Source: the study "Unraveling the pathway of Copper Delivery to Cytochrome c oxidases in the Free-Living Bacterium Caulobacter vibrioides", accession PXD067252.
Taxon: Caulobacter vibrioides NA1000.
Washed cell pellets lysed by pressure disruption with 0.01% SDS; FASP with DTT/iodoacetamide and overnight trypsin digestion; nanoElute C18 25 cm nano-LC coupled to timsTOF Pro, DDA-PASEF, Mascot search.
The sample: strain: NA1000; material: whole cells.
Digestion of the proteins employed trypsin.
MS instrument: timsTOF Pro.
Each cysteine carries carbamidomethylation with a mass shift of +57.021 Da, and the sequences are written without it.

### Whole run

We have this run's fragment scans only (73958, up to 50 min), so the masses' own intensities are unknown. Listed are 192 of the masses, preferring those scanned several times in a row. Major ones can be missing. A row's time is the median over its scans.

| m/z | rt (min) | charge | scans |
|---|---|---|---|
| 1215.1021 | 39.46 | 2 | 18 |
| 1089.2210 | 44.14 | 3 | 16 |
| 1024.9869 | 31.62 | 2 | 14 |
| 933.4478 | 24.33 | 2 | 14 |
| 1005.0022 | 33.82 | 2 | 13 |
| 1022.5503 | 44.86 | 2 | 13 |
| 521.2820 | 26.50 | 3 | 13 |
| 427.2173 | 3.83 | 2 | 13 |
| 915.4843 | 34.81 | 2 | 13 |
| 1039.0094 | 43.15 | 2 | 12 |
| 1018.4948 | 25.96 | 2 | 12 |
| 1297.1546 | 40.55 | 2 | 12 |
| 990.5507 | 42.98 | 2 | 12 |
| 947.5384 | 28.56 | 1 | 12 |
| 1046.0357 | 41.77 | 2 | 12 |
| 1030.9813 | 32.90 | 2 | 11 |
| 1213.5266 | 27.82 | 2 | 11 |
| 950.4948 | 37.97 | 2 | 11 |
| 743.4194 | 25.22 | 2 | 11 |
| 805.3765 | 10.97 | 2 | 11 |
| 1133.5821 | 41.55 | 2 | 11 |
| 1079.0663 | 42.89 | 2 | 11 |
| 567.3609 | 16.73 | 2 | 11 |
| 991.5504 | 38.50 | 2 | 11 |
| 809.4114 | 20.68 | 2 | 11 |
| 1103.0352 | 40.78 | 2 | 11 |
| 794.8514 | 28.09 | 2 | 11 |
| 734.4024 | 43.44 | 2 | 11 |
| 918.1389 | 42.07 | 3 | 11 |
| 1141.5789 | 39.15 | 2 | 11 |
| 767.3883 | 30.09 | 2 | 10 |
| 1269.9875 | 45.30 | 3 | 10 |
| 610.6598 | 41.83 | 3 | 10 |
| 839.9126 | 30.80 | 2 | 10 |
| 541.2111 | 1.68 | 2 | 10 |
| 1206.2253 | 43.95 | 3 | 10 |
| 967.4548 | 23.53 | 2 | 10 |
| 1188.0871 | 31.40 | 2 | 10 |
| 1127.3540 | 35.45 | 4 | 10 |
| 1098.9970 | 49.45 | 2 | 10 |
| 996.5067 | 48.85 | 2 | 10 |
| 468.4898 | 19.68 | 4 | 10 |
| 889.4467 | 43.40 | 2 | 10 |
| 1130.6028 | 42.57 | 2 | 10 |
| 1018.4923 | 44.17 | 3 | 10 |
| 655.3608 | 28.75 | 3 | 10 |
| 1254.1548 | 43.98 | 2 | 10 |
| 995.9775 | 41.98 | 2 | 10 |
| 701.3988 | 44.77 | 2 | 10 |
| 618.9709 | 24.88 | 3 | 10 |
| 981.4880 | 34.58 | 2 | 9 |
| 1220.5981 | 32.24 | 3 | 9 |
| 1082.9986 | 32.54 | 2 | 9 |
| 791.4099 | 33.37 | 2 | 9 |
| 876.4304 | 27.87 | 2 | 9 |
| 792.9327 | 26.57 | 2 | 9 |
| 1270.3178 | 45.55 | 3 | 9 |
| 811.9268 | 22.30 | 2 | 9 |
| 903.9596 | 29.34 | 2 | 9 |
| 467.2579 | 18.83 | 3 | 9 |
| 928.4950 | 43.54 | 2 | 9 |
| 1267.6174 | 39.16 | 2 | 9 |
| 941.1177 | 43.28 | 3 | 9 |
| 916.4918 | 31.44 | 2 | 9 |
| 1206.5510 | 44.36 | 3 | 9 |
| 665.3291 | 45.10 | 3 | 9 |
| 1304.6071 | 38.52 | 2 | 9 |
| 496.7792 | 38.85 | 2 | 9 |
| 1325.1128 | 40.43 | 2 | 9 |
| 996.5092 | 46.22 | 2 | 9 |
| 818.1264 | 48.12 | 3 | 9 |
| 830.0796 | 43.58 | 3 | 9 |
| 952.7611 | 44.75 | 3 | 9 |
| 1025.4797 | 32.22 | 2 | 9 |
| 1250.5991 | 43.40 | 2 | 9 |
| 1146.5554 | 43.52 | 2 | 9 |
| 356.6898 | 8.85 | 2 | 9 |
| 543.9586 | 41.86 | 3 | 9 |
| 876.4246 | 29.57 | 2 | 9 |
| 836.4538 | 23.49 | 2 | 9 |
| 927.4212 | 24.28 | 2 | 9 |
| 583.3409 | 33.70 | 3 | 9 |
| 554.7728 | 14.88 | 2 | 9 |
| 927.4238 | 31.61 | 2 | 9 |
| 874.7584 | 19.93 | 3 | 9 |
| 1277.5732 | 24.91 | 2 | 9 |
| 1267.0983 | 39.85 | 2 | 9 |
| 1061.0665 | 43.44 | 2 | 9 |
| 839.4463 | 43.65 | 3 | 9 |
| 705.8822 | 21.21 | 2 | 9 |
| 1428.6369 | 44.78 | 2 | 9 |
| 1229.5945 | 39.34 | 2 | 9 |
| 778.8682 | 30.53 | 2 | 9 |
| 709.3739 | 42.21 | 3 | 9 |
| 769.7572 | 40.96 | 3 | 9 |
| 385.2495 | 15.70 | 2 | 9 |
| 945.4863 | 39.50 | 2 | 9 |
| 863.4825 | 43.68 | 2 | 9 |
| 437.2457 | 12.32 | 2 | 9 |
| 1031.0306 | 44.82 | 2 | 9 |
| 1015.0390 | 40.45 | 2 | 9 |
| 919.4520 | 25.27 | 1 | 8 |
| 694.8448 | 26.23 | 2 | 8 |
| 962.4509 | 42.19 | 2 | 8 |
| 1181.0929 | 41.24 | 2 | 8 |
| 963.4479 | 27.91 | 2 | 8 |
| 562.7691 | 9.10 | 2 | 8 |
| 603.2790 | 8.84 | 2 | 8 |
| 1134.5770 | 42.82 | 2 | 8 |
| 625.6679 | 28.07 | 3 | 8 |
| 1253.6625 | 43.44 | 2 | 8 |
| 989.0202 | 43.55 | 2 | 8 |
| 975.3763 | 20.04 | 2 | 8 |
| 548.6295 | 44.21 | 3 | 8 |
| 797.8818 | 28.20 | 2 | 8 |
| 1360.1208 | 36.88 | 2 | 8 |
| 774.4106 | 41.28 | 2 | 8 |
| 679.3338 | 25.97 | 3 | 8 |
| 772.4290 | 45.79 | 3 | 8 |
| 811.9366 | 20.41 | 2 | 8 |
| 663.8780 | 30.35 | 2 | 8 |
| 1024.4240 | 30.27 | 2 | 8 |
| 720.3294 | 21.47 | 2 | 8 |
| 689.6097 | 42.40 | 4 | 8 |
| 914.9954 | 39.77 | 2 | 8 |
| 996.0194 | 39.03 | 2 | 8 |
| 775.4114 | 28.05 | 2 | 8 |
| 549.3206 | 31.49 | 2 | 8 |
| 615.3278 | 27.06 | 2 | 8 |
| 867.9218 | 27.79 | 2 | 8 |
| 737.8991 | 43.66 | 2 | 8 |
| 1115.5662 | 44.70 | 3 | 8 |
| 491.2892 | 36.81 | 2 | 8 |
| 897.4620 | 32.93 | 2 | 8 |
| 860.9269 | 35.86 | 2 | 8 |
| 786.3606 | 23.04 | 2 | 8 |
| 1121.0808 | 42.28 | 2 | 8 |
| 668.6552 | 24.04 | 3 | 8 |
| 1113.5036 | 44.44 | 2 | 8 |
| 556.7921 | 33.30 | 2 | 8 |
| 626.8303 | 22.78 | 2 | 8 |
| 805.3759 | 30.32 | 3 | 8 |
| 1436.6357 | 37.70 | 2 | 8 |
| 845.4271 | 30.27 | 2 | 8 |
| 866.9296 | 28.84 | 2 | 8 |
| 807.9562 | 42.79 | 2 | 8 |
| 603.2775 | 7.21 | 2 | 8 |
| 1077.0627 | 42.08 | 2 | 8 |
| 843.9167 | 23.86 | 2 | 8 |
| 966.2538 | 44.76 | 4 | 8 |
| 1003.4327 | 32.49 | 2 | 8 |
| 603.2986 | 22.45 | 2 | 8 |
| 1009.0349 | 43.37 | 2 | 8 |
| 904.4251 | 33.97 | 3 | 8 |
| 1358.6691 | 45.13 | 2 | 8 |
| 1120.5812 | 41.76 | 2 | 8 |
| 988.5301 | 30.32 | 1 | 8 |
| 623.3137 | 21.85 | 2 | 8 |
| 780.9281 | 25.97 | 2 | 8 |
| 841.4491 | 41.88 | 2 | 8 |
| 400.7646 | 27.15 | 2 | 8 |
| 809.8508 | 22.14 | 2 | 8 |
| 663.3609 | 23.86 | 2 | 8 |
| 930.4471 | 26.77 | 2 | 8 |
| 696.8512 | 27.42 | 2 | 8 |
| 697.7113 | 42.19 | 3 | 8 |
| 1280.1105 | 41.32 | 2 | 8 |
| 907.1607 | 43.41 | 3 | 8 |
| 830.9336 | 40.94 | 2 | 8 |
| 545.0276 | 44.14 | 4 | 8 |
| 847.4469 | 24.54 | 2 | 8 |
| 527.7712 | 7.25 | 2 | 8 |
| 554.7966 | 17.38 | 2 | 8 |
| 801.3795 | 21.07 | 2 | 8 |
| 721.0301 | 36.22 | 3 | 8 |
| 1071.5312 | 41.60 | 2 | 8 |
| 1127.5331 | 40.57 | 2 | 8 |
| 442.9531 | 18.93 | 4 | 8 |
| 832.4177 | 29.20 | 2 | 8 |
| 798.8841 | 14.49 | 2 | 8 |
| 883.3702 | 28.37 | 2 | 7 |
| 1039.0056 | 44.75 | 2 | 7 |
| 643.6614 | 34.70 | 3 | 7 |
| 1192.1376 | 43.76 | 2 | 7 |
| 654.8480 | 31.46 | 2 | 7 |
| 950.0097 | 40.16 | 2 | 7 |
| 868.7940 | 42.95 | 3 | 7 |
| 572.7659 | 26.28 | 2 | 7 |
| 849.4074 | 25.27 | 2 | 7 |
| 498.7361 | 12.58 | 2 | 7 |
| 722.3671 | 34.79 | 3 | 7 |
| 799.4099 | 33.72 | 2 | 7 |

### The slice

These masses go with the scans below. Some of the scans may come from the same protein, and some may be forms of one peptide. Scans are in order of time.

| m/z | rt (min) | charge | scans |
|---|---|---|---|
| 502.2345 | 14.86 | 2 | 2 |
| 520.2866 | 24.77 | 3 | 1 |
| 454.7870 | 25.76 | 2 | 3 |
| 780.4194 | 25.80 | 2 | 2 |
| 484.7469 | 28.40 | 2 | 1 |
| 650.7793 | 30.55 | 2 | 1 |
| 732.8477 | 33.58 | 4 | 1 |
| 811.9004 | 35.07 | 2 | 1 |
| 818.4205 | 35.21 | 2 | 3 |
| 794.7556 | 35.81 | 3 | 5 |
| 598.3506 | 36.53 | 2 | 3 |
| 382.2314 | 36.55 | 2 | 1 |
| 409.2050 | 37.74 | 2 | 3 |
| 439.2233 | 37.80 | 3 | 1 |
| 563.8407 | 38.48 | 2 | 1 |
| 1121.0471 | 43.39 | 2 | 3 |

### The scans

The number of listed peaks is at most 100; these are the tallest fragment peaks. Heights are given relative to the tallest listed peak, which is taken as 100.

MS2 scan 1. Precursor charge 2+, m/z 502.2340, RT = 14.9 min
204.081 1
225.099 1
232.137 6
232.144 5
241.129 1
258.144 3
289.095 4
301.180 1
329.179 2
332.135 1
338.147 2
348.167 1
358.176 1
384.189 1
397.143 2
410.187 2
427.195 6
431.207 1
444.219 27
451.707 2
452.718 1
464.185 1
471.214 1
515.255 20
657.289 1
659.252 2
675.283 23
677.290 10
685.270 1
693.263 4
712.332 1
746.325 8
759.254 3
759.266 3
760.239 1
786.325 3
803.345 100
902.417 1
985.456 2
Top hit: TVGACAPDGR
Confidence: almost certain
Fragment ions: 232.137 [y2], 258.144 [b3], 289.095 [internal GAC], 329.179 [b4], 338.147 [y6++], 427.195 [y4-NH3], 444.219 [y4], 451.707 [y9++], 515.255 [y5], 657.289 [y6-H2O], 675.283 [y6], 746.325 [y7], 786.325 [y8-NH3], 803.345 [y8], 902.417 [y9]

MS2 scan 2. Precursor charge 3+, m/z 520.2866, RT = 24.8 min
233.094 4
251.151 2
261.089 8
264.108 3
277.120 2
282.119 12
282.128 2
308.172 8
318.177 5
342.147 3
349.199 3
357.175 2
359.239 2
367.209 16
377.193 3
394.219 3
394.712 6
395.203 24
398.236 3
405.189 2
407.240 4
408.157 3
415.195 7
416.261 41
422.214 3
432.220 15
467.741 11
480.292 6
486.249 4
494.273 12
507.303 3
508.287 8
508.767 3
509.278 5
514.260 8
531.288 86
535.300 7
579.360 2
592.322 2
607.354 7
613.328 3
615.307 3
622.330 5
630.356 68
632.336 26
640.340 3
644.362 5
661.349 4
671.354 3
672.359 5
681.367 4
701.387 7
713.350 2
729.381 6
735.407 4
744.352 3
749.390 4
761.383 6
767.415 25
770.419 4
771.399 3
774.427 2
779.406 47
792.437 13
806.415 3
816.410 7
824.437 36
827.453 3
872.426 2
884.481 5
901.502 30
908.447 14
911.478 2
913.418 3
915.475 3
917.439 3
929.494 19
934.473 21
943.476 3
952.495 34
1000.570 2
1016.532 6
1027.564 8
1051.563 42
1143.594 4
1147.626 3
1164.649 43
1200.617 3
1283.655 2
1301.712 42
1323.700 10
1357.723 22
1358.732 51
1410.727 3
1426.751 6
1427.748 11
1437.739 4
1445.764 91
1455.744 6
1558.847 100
Top hit: LSGHLVQGHVDGLAR
Confidence: almost certain
Fragment ions: 251.151 [internal HL], 264.108 [internal SGH-H2O], 282.119 [internal SGH], 308.172 [internal GHL], 357.175 [internal DGLA], 359.239 [y3], 367.209 [a4], 377.193 [b4-H2O], 395.203 [b4], 407.240 [internal GHLV], 416.261 [y4], 422.214 [internal VQGH], 467.741 [y9-H2O++], 480.292 [a5], 508.287 [b5], 514.260 [y5-NH3], 531.288 [y5], 579.360 [a6], 607.354 [b6], 613.328 [y6-NH3], 630.356 [y6], 671.354 [y13-NH3++], 735.407 [b7], 767.415 [y7], 774.427 [b8-H2O], 792.437 [b8], 824.437 [y8], 901.502 [a9], 911.478 [b9-H2O], 929.494 [b9], 952.495 [y9], 1051.563 [y10], 1143.594 [b11], 1147.626 [y11-NH3], 1164.649 [y11], 1200.617 [b12], 1301.712 [y12], 1358.732 [y13], 1427.748 [y14-H2O], 1445.764 [y14], 1558.847 [precursor]
Further peaks fit a co-eluting peptide: MEFTVNNGK, charge 2, m/z 520.25; its peaks: 261.089 [b2], 318.177 [y3], 408.157 [b3], 432.220 [y4], 632.336 [y6], 779.406 [y7], 908.447 [y8]

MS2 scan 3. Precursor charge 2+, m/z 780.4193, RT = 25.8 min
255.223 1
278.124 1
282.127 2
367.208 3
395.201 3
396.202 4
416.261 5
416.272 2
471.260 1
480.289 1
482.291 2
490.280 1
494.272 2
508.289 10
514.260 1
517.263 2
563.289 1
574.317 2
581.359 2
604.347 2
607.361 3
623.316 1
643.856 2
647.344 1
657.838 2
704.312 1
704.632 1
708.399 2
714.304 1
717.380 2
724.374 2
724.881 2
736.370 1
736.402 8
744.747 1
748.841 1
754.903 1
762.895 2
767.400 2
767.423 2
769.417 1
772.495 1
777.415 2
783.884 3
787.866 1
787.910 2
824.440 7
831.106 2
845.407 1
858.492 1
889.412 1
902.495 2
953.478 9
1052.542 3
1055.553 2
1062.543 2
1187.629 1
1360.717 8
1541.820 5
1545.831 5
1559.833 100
Against scan 2, this peptide measures about 0.99 Da heavier. Shared peaks include that scan's b4, b5, b6, y4, y7 and y8. Shifted by that mass: that scan's b7 to 736.402, y9 to 953.478, y10 to 1052.542.
Top hit: LSGHLVQ(+0.98)GHVDGLAR
Confidence: almost certain
Fragment ions: 367.208 [a4], 395.201 [b4], 416.261 [y4], 480.289 [a5], 490.280 [b5-H2O], 508.289 [b5], 514.260 [y5-NH3], 574.317 [y11-H2O++], 607.361 [b6], 657.838 [b13++], 708.399 [a7], 736.402 [b7], 767.423 [y7], 824.440 [y8], 953.478 [y9], 1052.542 [y10], 1559.833 [precursor]

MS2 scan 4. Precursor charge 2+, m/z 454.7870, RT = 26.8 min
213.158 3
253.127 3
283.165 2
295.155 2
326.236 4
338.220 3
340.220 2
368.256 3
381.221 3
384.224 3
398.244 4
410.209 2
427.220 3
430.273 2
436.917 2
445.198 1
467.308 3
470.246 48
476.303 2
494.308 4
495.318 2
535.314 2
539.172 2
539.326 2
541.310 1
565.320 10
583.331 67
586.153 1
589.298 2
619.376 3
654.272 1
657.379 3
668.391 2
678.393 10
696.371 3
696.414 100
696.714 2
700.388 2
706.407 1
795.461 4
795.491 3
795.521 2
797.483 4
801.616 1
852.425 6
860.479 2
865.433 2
Top hit: LVLLSAHR
Confidence: highly likely
Fragment ions: 213.158 [b2], 283.165 [y5-H2O++], 295.155 [y2-NH3], 398.244 [y7++], 470.246 [y4], 565.320 [y5-H2O], 583.331 [y5], 696.414 [y6], 795.491 [y7]

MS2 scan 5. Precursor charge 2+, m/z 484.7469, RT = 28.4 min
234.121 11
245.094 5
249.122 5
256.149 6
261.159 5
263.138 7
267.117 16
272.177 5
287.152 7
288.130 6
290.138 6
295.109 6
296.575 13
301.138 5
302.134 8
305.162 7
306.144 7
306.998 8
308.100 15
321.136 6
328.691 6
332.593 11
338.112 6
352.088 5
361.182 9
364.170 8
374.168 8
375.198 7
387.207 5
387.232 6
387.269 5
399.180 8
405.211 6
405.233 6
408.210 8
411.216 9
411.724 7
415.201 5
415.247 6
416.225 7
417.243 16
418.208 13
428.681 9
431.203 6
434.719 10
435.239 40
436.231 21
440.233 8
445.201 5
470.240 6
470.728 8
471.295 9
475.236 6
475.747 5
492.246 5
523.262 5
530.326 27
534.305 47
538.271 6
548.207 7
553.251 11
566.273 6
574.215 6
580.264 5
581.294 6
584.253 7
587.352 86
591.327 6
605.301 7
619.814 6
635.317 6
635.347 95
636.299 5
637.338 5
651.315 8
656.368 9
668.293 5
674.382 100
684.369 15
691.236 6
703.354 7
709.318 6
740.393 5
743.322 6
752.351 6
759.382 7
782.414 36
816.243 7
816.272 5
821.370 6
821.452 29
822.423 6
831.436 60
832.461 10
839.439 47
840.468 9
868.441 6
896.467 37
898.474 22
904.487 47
Top hit: M(+15.99)FSGIIER
Confidence: almost certain
Fragment ions: 267.117 [a2], 295.109 [b2], 328.691 [y6-H2O++], 405.211 [internal FSGI], 417.243 [y3], 475.747 [precursor-H2O++], 530.326 [y4], 587.352 [y5], 656.368 [y6-H2O], 674.382 [y6], 821.452 [y7]
Further peaks fit a co-eluting peptide: AGGFTVYPR, charge 2, m/z 484.25; its peaks: 534.305 [y4], 635.347 [y5], 782.414 [y6], 839.439 [y7]

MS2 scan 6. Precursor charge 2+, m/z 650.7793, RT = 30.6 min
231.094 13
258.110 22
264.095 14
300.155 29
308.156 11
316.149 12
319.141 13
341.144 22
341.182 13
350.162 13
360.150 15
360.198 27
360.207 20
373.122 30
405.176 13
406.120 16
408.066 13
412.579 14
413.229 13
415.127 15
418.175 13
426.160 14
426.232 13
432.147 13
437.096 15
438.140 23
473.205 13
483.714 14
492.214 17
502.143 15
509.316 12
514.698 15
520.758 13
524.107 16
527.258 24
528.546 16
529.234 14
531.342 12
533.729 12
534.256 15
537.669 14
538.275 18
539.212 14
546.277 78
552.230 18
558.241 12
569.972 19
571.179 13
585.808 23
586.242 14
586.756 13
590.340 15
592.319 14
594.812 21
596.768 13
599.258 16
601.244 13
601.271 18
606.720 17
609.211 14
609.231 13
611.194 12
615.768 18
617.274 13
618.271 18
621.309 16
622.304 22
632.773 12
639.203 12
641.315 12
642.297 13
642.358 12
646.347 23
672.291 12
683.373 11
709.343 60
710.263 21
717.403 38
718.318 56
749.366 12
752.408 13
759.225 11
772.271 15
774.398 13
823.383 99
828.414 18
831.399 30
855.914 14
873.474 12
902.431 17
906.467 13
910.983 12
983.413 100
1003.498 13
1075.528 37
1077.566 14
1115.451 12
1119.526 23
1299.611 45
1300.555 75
Top hit: VSMCNYWANR
Confidence: almost certain
Fragment ions: 360.198 [y3], 492.214 [y7++], 546.277 [y4], 601.244 [y9++], 709.343 [y5], 823.383 [y6], 983.413 [y7], 1300.555 [precursor]

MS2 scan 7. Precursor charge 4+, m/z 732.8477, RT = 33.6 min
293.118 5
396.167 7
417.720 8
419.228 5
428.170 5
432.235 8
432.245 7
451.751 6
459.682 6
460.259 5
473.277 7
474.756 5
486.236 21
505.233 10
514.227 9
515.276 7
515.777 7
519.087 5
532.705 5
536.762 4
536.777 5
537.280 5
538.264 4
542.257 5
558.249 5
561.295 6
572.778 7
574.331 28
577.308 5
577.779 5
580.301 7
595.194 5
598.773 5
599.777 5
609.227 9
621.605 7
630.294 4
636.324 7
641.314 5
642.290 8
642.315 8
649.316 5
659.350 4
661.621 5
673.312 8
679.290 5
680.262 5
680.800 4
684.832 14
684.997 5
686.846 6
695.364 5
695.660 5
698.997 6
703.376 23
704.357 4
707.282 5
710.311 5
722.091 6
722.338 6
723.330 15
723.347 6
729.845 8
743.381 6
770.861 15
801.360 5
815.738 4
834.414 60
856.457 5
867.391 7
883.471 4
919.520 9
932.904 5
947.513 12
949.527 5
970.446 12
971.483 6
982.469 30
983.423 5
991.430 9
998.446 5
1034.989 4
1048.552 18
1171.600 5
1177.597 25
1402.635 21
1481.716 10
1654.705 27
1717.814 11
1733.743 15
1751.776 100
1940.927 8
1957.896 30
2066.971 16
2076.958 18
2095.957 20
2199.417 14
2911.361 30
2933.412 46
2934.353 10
Top hit: GAFRPTFGLTEPDHGSDATHMETQAVR
Confidence: almost certain
Fragment ions: 417.720 [b8++], 419.228 [internal TFGL], 432.235 [b4], 473.277 [y4], 486.236 [y8++], 515.777 [b10-H2O++], 536.762 [y9++], 574.331 [y5], 580.301 [b11-H2O++], 609.227 [internal PDHGSD], 673.312 [y12++], 698.997 [b20+++], 703.376 [y6], 834.414 [b8], 867.391 [y16-H2O++], 947.513 [b9], 970.446 [b19-H2O++], 971.483 [y8], 991.430 [y18++], 1048.552 [b10], 1177.597 [b11], 1402.635 [y13], 1654.705 [y15], 1733.743 [y16-H2O], 1751.776 [y16], 1957.896 [b19], 2076.958 [b20-H2O]

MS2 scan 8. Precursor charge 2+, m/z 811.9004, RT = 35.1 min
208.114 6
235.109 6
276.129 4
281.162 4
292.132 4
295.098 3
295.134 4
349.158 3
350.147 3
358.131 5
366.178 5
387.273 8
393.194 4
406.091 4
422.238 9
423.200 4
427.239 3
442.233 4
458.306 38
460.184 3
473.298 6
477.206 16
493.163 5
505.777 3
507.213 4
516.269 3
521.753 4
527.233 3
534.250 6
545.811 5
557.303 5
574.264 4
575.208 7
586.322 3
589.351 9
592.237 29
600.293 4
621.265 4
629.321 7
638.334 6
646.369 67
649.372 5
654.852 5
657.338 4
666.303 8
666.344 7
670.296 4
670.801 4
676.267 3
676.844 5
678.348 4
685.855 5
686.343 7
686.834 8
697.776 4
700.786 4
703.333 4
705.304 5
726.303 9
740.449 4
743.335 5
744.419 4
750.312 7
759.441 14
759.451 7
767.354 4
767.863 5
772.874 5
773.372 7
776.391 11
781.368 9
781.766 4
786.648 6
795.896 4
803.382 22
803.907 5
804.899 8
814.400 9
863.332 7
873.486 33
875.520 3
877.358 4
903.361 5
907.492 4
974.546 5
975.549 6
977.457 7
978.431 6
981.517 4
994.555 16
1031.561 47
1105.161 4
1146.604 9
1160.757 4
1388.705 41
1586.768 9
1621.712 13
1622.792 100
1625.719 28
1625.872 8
Top hit: AYGGQDGTNLGMAVIR
Confidence: almost certain
Fragment ions: 235.109 [b2], 292.132 [b3], 387.273 [y3], 458.306 [y4], 460.184 [b5-NH3], 477.206 [b5], 575.208 [b6-NH3], 589.351 [y5], 592.237 [b6], 629.321 [y12-NH3++], 646.369 [y6], 657.338 [y13-H2O++], 666.344 [y13++], 685.855 [y14-H2O++], 686.343 [y14-NH3++], 750.312 [b8], 759.451 [y7], 767.863 [y15-NH3++], 776.391 [y15++], 803.382 [precursor-NH3++], 873.486 [y8], 974.546 [y9], 975.549 [y9 iso1], 1031.561 [y10], 1146.604 [y11], 1388.705 [y14], 1622.792 [precursor]

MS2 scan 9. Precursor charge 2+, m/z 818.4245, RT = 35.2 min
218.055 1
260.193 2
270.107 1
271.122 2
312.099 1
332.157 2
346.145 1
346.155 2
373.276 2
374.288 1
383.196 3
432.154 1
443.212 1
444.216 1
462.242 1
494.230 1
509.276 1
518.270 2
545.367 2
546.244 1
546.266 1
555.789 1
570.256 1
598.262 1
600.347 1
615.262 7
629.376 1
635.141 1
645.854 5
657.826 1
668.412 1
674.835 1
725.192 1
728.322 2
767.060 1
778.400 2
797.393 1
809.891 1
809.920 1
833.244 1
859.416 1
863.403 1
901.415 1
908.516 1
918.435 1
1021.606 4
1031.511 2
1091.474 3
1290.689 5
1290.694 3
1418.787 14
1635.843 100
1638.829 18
Top hit: GCKPGDLYAEATLLK
Confidence: almost certain
Fragment ions: 218.055 [b2], 260.193 [y2], 270.107 [internal PGD], 346.155 [b3], 373.276 [y3], 383.196 [internal PGDL], 443.212 [b4], 545.367 [y5], 546.244 [b10++], 615.262 [b6], 645.854 [y12++], 809.920 [precursor-NH3++], 908.516 [y8], 1021.606 [y9], 1091.474 [b10], 1290.694 [y12], 1418.787 [y13], 1635.843 [precursor]

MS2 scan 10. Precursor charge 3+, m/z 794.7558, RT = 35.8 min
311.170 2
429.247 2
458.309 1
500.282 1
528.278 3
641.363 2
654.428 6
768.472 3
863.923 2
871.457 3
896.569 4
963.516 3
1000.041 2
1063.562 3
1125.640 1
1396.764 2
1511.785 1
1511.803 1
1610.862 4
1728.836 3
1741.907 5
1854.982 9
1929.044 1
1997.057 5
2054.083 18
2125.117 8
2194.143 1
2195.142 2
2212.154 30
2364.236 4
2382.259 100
Top hit: GISAGAALMVDRDNDKNPVVALR
Confidence: almost certain
Fragment ions: 311.170 [b4-H2O], 458.309 [y4], 500.282 [a7], 528.278 [b7], 641.363 [b8], 654.428 [y6], 768.472 [y7], 896.569 [y8], 963.516 [y17++], 1125.640 [y10], 1396.764 [y12], 1511.785 [y13], 1610.862 [y14], 1728.836 [b17], 1741.907 [y15], 1854.982 [y16], 1997.057 [y18], 2054.083 [y19], 2125.117 [y20], 2194.143 [y21-H2O], 2195.142 [y21-NH3], 2212.154 [y21], 2382.259 [precursor]

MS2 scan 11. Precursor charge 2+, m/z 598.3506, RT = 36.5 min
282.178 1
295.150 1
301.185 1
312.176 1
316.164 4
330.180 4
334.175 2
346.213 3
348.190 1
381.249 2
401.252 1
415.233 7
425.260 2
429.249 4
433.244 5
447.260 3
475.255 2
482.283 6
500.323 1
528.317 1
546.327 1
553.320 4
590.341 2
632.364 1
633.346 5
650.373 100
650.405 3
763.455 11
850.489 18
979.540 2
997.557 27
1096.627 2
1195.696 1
Top hit: VVFSLPAGLHR
Confidence: almost certain
Fragment ions: 282.178 [internal LPA], 295.150 [y2-NH3], 312.176 [y2], 316.164 [internal VFS-H2O], 330.180 [internal FSL-H2O], 334.175 [internal VFS], 346.213 [b3], 348.190 [internal FSL], 415.233 [b4-H2O], 425.260 [y3], 433.244 [b4], 447.260 [internal VFSL], 482.283 [y4], 528.317 [b5-H2O], 546.327 [b5], 553.320 [y5], 633.346 [y6-NH3], 650.373 [y6], 763.455 [y7], 850.489 [y8], 979.540 [y9-H2O], 997.557 [y9], 1096.627 [y10], 1195.696 [precursor]

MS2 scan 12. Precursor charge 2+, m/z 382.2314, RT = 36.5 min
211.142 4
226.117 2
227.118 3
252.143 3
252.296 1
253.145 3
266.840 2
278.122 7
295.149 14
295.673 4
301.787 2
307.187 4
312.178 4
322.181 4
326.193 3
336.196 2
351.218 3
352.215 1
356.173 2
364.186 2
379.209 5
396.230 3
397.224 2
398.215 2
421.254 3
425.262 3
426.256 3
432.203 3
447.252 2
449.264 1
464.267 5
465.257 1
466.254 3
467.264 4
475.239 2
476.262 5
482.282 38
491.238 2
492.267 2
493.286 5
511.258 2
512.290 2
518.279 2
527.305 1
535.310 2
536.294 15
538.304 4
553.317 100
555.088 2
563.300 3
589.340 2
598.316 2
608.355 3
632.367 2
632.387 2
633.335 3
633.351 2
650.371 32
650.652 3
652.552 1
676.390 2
Compared with scan 11, the neutral mass is about 432.24 Da lighter. The peaks in common include that scan's y2, y3, y4, y5 and y6.
Top hit: LPAGLHR
Confidence: almost certain
Fragment ions: 211.142 [b2], 226.117 [internal PAG], 295.149 [y2-NH3], 312.178 [y2], 379.209 [internal AGLH], 425.262 [y3], 465.257 [y4-NH3], 476.262 [internal PAGLH], 482.282 [y4], 536.294 [y5-NH3], 553.317 [y5], 589.340 [b6], 633.351 [y6-NH3], 650.371 [y6]

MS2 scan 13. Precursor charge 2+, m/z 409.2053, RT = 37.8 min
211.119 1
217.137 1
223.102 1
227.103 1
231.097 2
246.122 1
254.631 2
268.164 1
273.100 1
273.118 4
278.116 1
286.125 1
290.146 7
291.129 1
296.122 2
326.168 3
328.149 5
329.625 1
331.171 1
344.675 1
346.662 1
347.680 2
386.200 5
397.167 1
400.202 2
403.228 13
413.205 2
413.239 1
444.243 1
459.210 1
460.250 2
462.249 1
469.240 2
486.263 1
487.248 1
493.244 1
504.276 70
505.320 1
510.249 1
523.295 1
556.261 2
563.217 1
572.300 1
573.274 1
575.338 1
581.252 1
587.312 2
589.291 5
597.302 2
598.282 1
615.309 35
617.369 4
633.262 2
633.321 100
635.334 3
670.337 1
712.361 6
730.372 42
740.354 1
Top hit: SPETLDR
Confidence: almost certain
Fragment ions: 227.103 [internal PE], 231.097 [internal ET], 273.118 [y2-NH3], 290.146 [y2], 296.122 [b3-H2O], 328.149 [internal PET], 386.200 [y3-NH3], 397.167 [b4-H2O], 400.202 [precursor-H2O++], 403.228 [y3], 459.210 [internal ETLD], 486.263 [y4-H2O], 487.248 [y4-NH3], 504.276 [y4], 510.249 [b5-H2O], 556.261 [internal PETLD], 615.309 [y5-H2O], 633.321 [y5], 712.361 [y6-H2O], 730.372 [y6]

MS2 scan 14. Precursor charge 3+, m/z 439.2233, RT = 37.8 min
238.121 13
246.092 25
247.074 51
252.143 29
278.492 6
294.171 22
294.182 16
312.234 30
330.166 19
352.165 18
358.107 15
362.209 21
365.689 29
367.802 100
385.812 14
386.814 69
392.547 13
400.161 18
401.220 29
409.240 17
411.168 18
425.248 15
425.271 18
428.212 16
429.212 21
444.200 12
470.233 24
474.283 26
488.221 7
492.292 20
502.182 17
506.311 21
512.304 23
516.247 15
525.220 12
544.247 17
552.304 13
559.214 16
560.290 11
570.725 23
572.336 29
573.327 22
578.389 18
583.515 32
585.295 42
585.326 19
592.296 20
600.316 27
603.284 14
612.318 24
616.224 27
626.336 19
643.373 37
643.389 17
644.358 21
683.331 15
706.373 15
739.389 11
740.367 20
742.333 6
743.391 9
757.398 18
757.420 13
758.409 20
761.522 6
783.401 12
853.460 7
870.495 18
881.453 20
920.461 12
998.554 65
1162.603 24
Top hit: MDAGALNAFLHR
Confidence: almost certain
Fragment ions: 247.074 [b2], 572.336 [y4], 626.336 [y5-NH3], 643.373 [y5], 757.420 [y6], 853.460 [y7-NH3], 870.495 [y7], 998.554 [y9]

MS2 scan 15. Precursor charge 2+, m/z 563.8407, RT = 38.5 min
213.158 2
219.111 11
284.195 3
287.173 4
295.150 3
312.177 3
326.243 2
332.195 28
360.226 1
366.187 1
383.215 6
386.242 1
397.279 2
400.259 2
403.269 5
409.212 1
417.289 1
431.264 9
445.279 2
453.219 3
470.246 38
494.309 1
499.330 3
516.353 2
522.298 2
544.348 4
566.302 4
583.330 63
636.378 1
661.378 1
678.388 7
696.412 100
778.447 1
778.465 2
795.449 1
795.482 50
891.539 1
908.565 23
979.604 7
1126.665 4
Against scan 4, this peptide measures about 218.11 Da heavier. The peaks in common include that scan's y4, y5, y6 and y7. Moved by the same mass: scan 4's b2 to 431.264 (b4 here).
Top hit: FALVLLSAHR
Confidence: almost certain
Fragment ions: 213.158 [internal LV], 219.111 [b2], 284.195 [internal ALV], 295.150 [y2-NH3], 312.177 [y2], 326.243 [internal LVL], 332.195 [b3], 366.187 [y3-NH3], 383.215 [y3], 397.279 [internal ALVL], 403.269 [a4], 431.264 [b4], 453.219 [y4-NH3], 470.246 [y4], 516.353 [a5], 544.348 [b5], 566.302 [y5-NH3], 583.330 [y5], 696.412 [y6], 795.482 [y7], 891.539 [y8-NH3], 908.565 [y8], 979.604 [y9], 1126.665 [precursor]

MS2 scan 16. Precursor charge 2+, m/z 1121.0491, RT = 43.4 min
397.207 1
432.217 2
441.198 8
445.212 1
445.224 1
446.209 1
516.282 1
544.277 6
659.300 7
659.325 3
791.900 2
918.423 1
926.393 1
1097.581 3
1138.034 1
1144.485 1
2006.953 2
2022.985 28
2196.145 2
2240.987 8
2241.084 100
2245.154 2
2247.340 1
Top hit: AFPEVDPEQMPQVLEVEAGR
Confidence: highly likely
Fragment ions: 432.217 [y4], 441.198 [internal PEVD], 445.212 [b4], 516.282 [a5], 544.277 [b5], 659.300 [b6], 791.900 [y14++], 1097.581 [y10], 1144.485 [b10], 2022.985 [y18], 2241.084 [precursor]

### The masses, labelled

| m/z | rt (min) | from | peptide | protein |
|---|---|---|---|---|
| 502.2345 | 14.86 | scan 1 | TVGACAPDGR | Riboflavin synthase (A0A0H3C6P4) |
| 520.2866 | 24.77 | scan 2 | LSGHLVQGHVDGLAR | Riboflavin synthase (A0A0H3C6P4) |
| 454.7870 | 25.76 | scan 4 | LVLLSAHR | rpoZ |
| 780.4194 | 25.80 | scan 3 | LSGHLVQ(+0.98)GHVDGLAR | Riboflavin synthase (A0A0H3C6P4) |
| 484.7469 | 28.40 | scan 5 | M(+15.99)FSGIIER | Riboflavin synthase (A0A0H3C6P4) |
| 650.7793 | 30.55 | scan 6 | VSMCNYWANR | Acyl-CoA dehydrogenase (A0A0H3CCJ4) |
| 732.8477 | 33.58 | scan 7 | GAFRPTFGLTEPDHGSDATHMETQAVR | Acyl-CoA dehydrogenase (A0A0H3CCJ4) |
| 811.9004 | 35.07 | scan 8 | AYGGQDGTNLGMAVIR | Acyl-CoA dehydrogenase (A0A0H3CCJ4) |
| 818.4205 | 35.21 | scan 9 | GCKPGDLYAEATLLK | PaaI thioesterase family protein (A0A0H3CC74) |
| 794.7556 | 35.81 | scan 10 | GISAGAALMVDRDNDKNPVVALR | rpoZ |
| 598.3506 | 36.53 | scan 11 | VVFSLPAGLHR | Riboflavin synthase (A0A0H3C6P4) |
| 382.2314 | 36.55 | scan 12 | LPAGLHR | Riboflavin synthase (A0A0H3C6P4) |
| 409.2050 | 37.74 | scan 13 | SPETLDR | Riboflavin synthase (A0A0H3C6P4) |
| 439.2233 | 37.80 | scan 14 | MDAGALNAFLHR | PaaI thioesterase family protein (A0A0H3CC74) |
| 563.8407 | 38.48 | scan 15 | FALVLLSAHR | rpoZ |
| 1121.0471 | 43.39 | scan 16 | AFPEVDPEQMPQVLEVEAGR | PaaI thioesterase family protein (A0A0H3CC74) |

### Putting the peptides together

- Scans 1, 2, 3, 5, 11, 12 and 13: 6 peptides of Riboflavin synthase (CCNA_00930, A0A0H3C6P4). These scans cover residues 1-8, 63-69, 93-107, 120-130 and 149-158 of its 205 residues.
- Scans 4, 10 and 15: 3 peptides of DNA-directed RNA polymerase subunit omega (rpoZ, B8H618). These scans cover residues 17-26 and 29-51 of its 119 residues.
- Scans 6, 7 and 8: 3 peptides of Acyl-CoA dehydrogenase (CCNA_03567, A0A0H3CCJ4). These scans cover residues 84-99, 148-174 and 357-366 of its 435 residues.
- Scans 9, 14 and 16: 3 peptides of PaaI thioesterase family protein (CCNA_03679, A0A0H3CC74). These scans cover residues 9-40 and 97-111 of its 142 residues.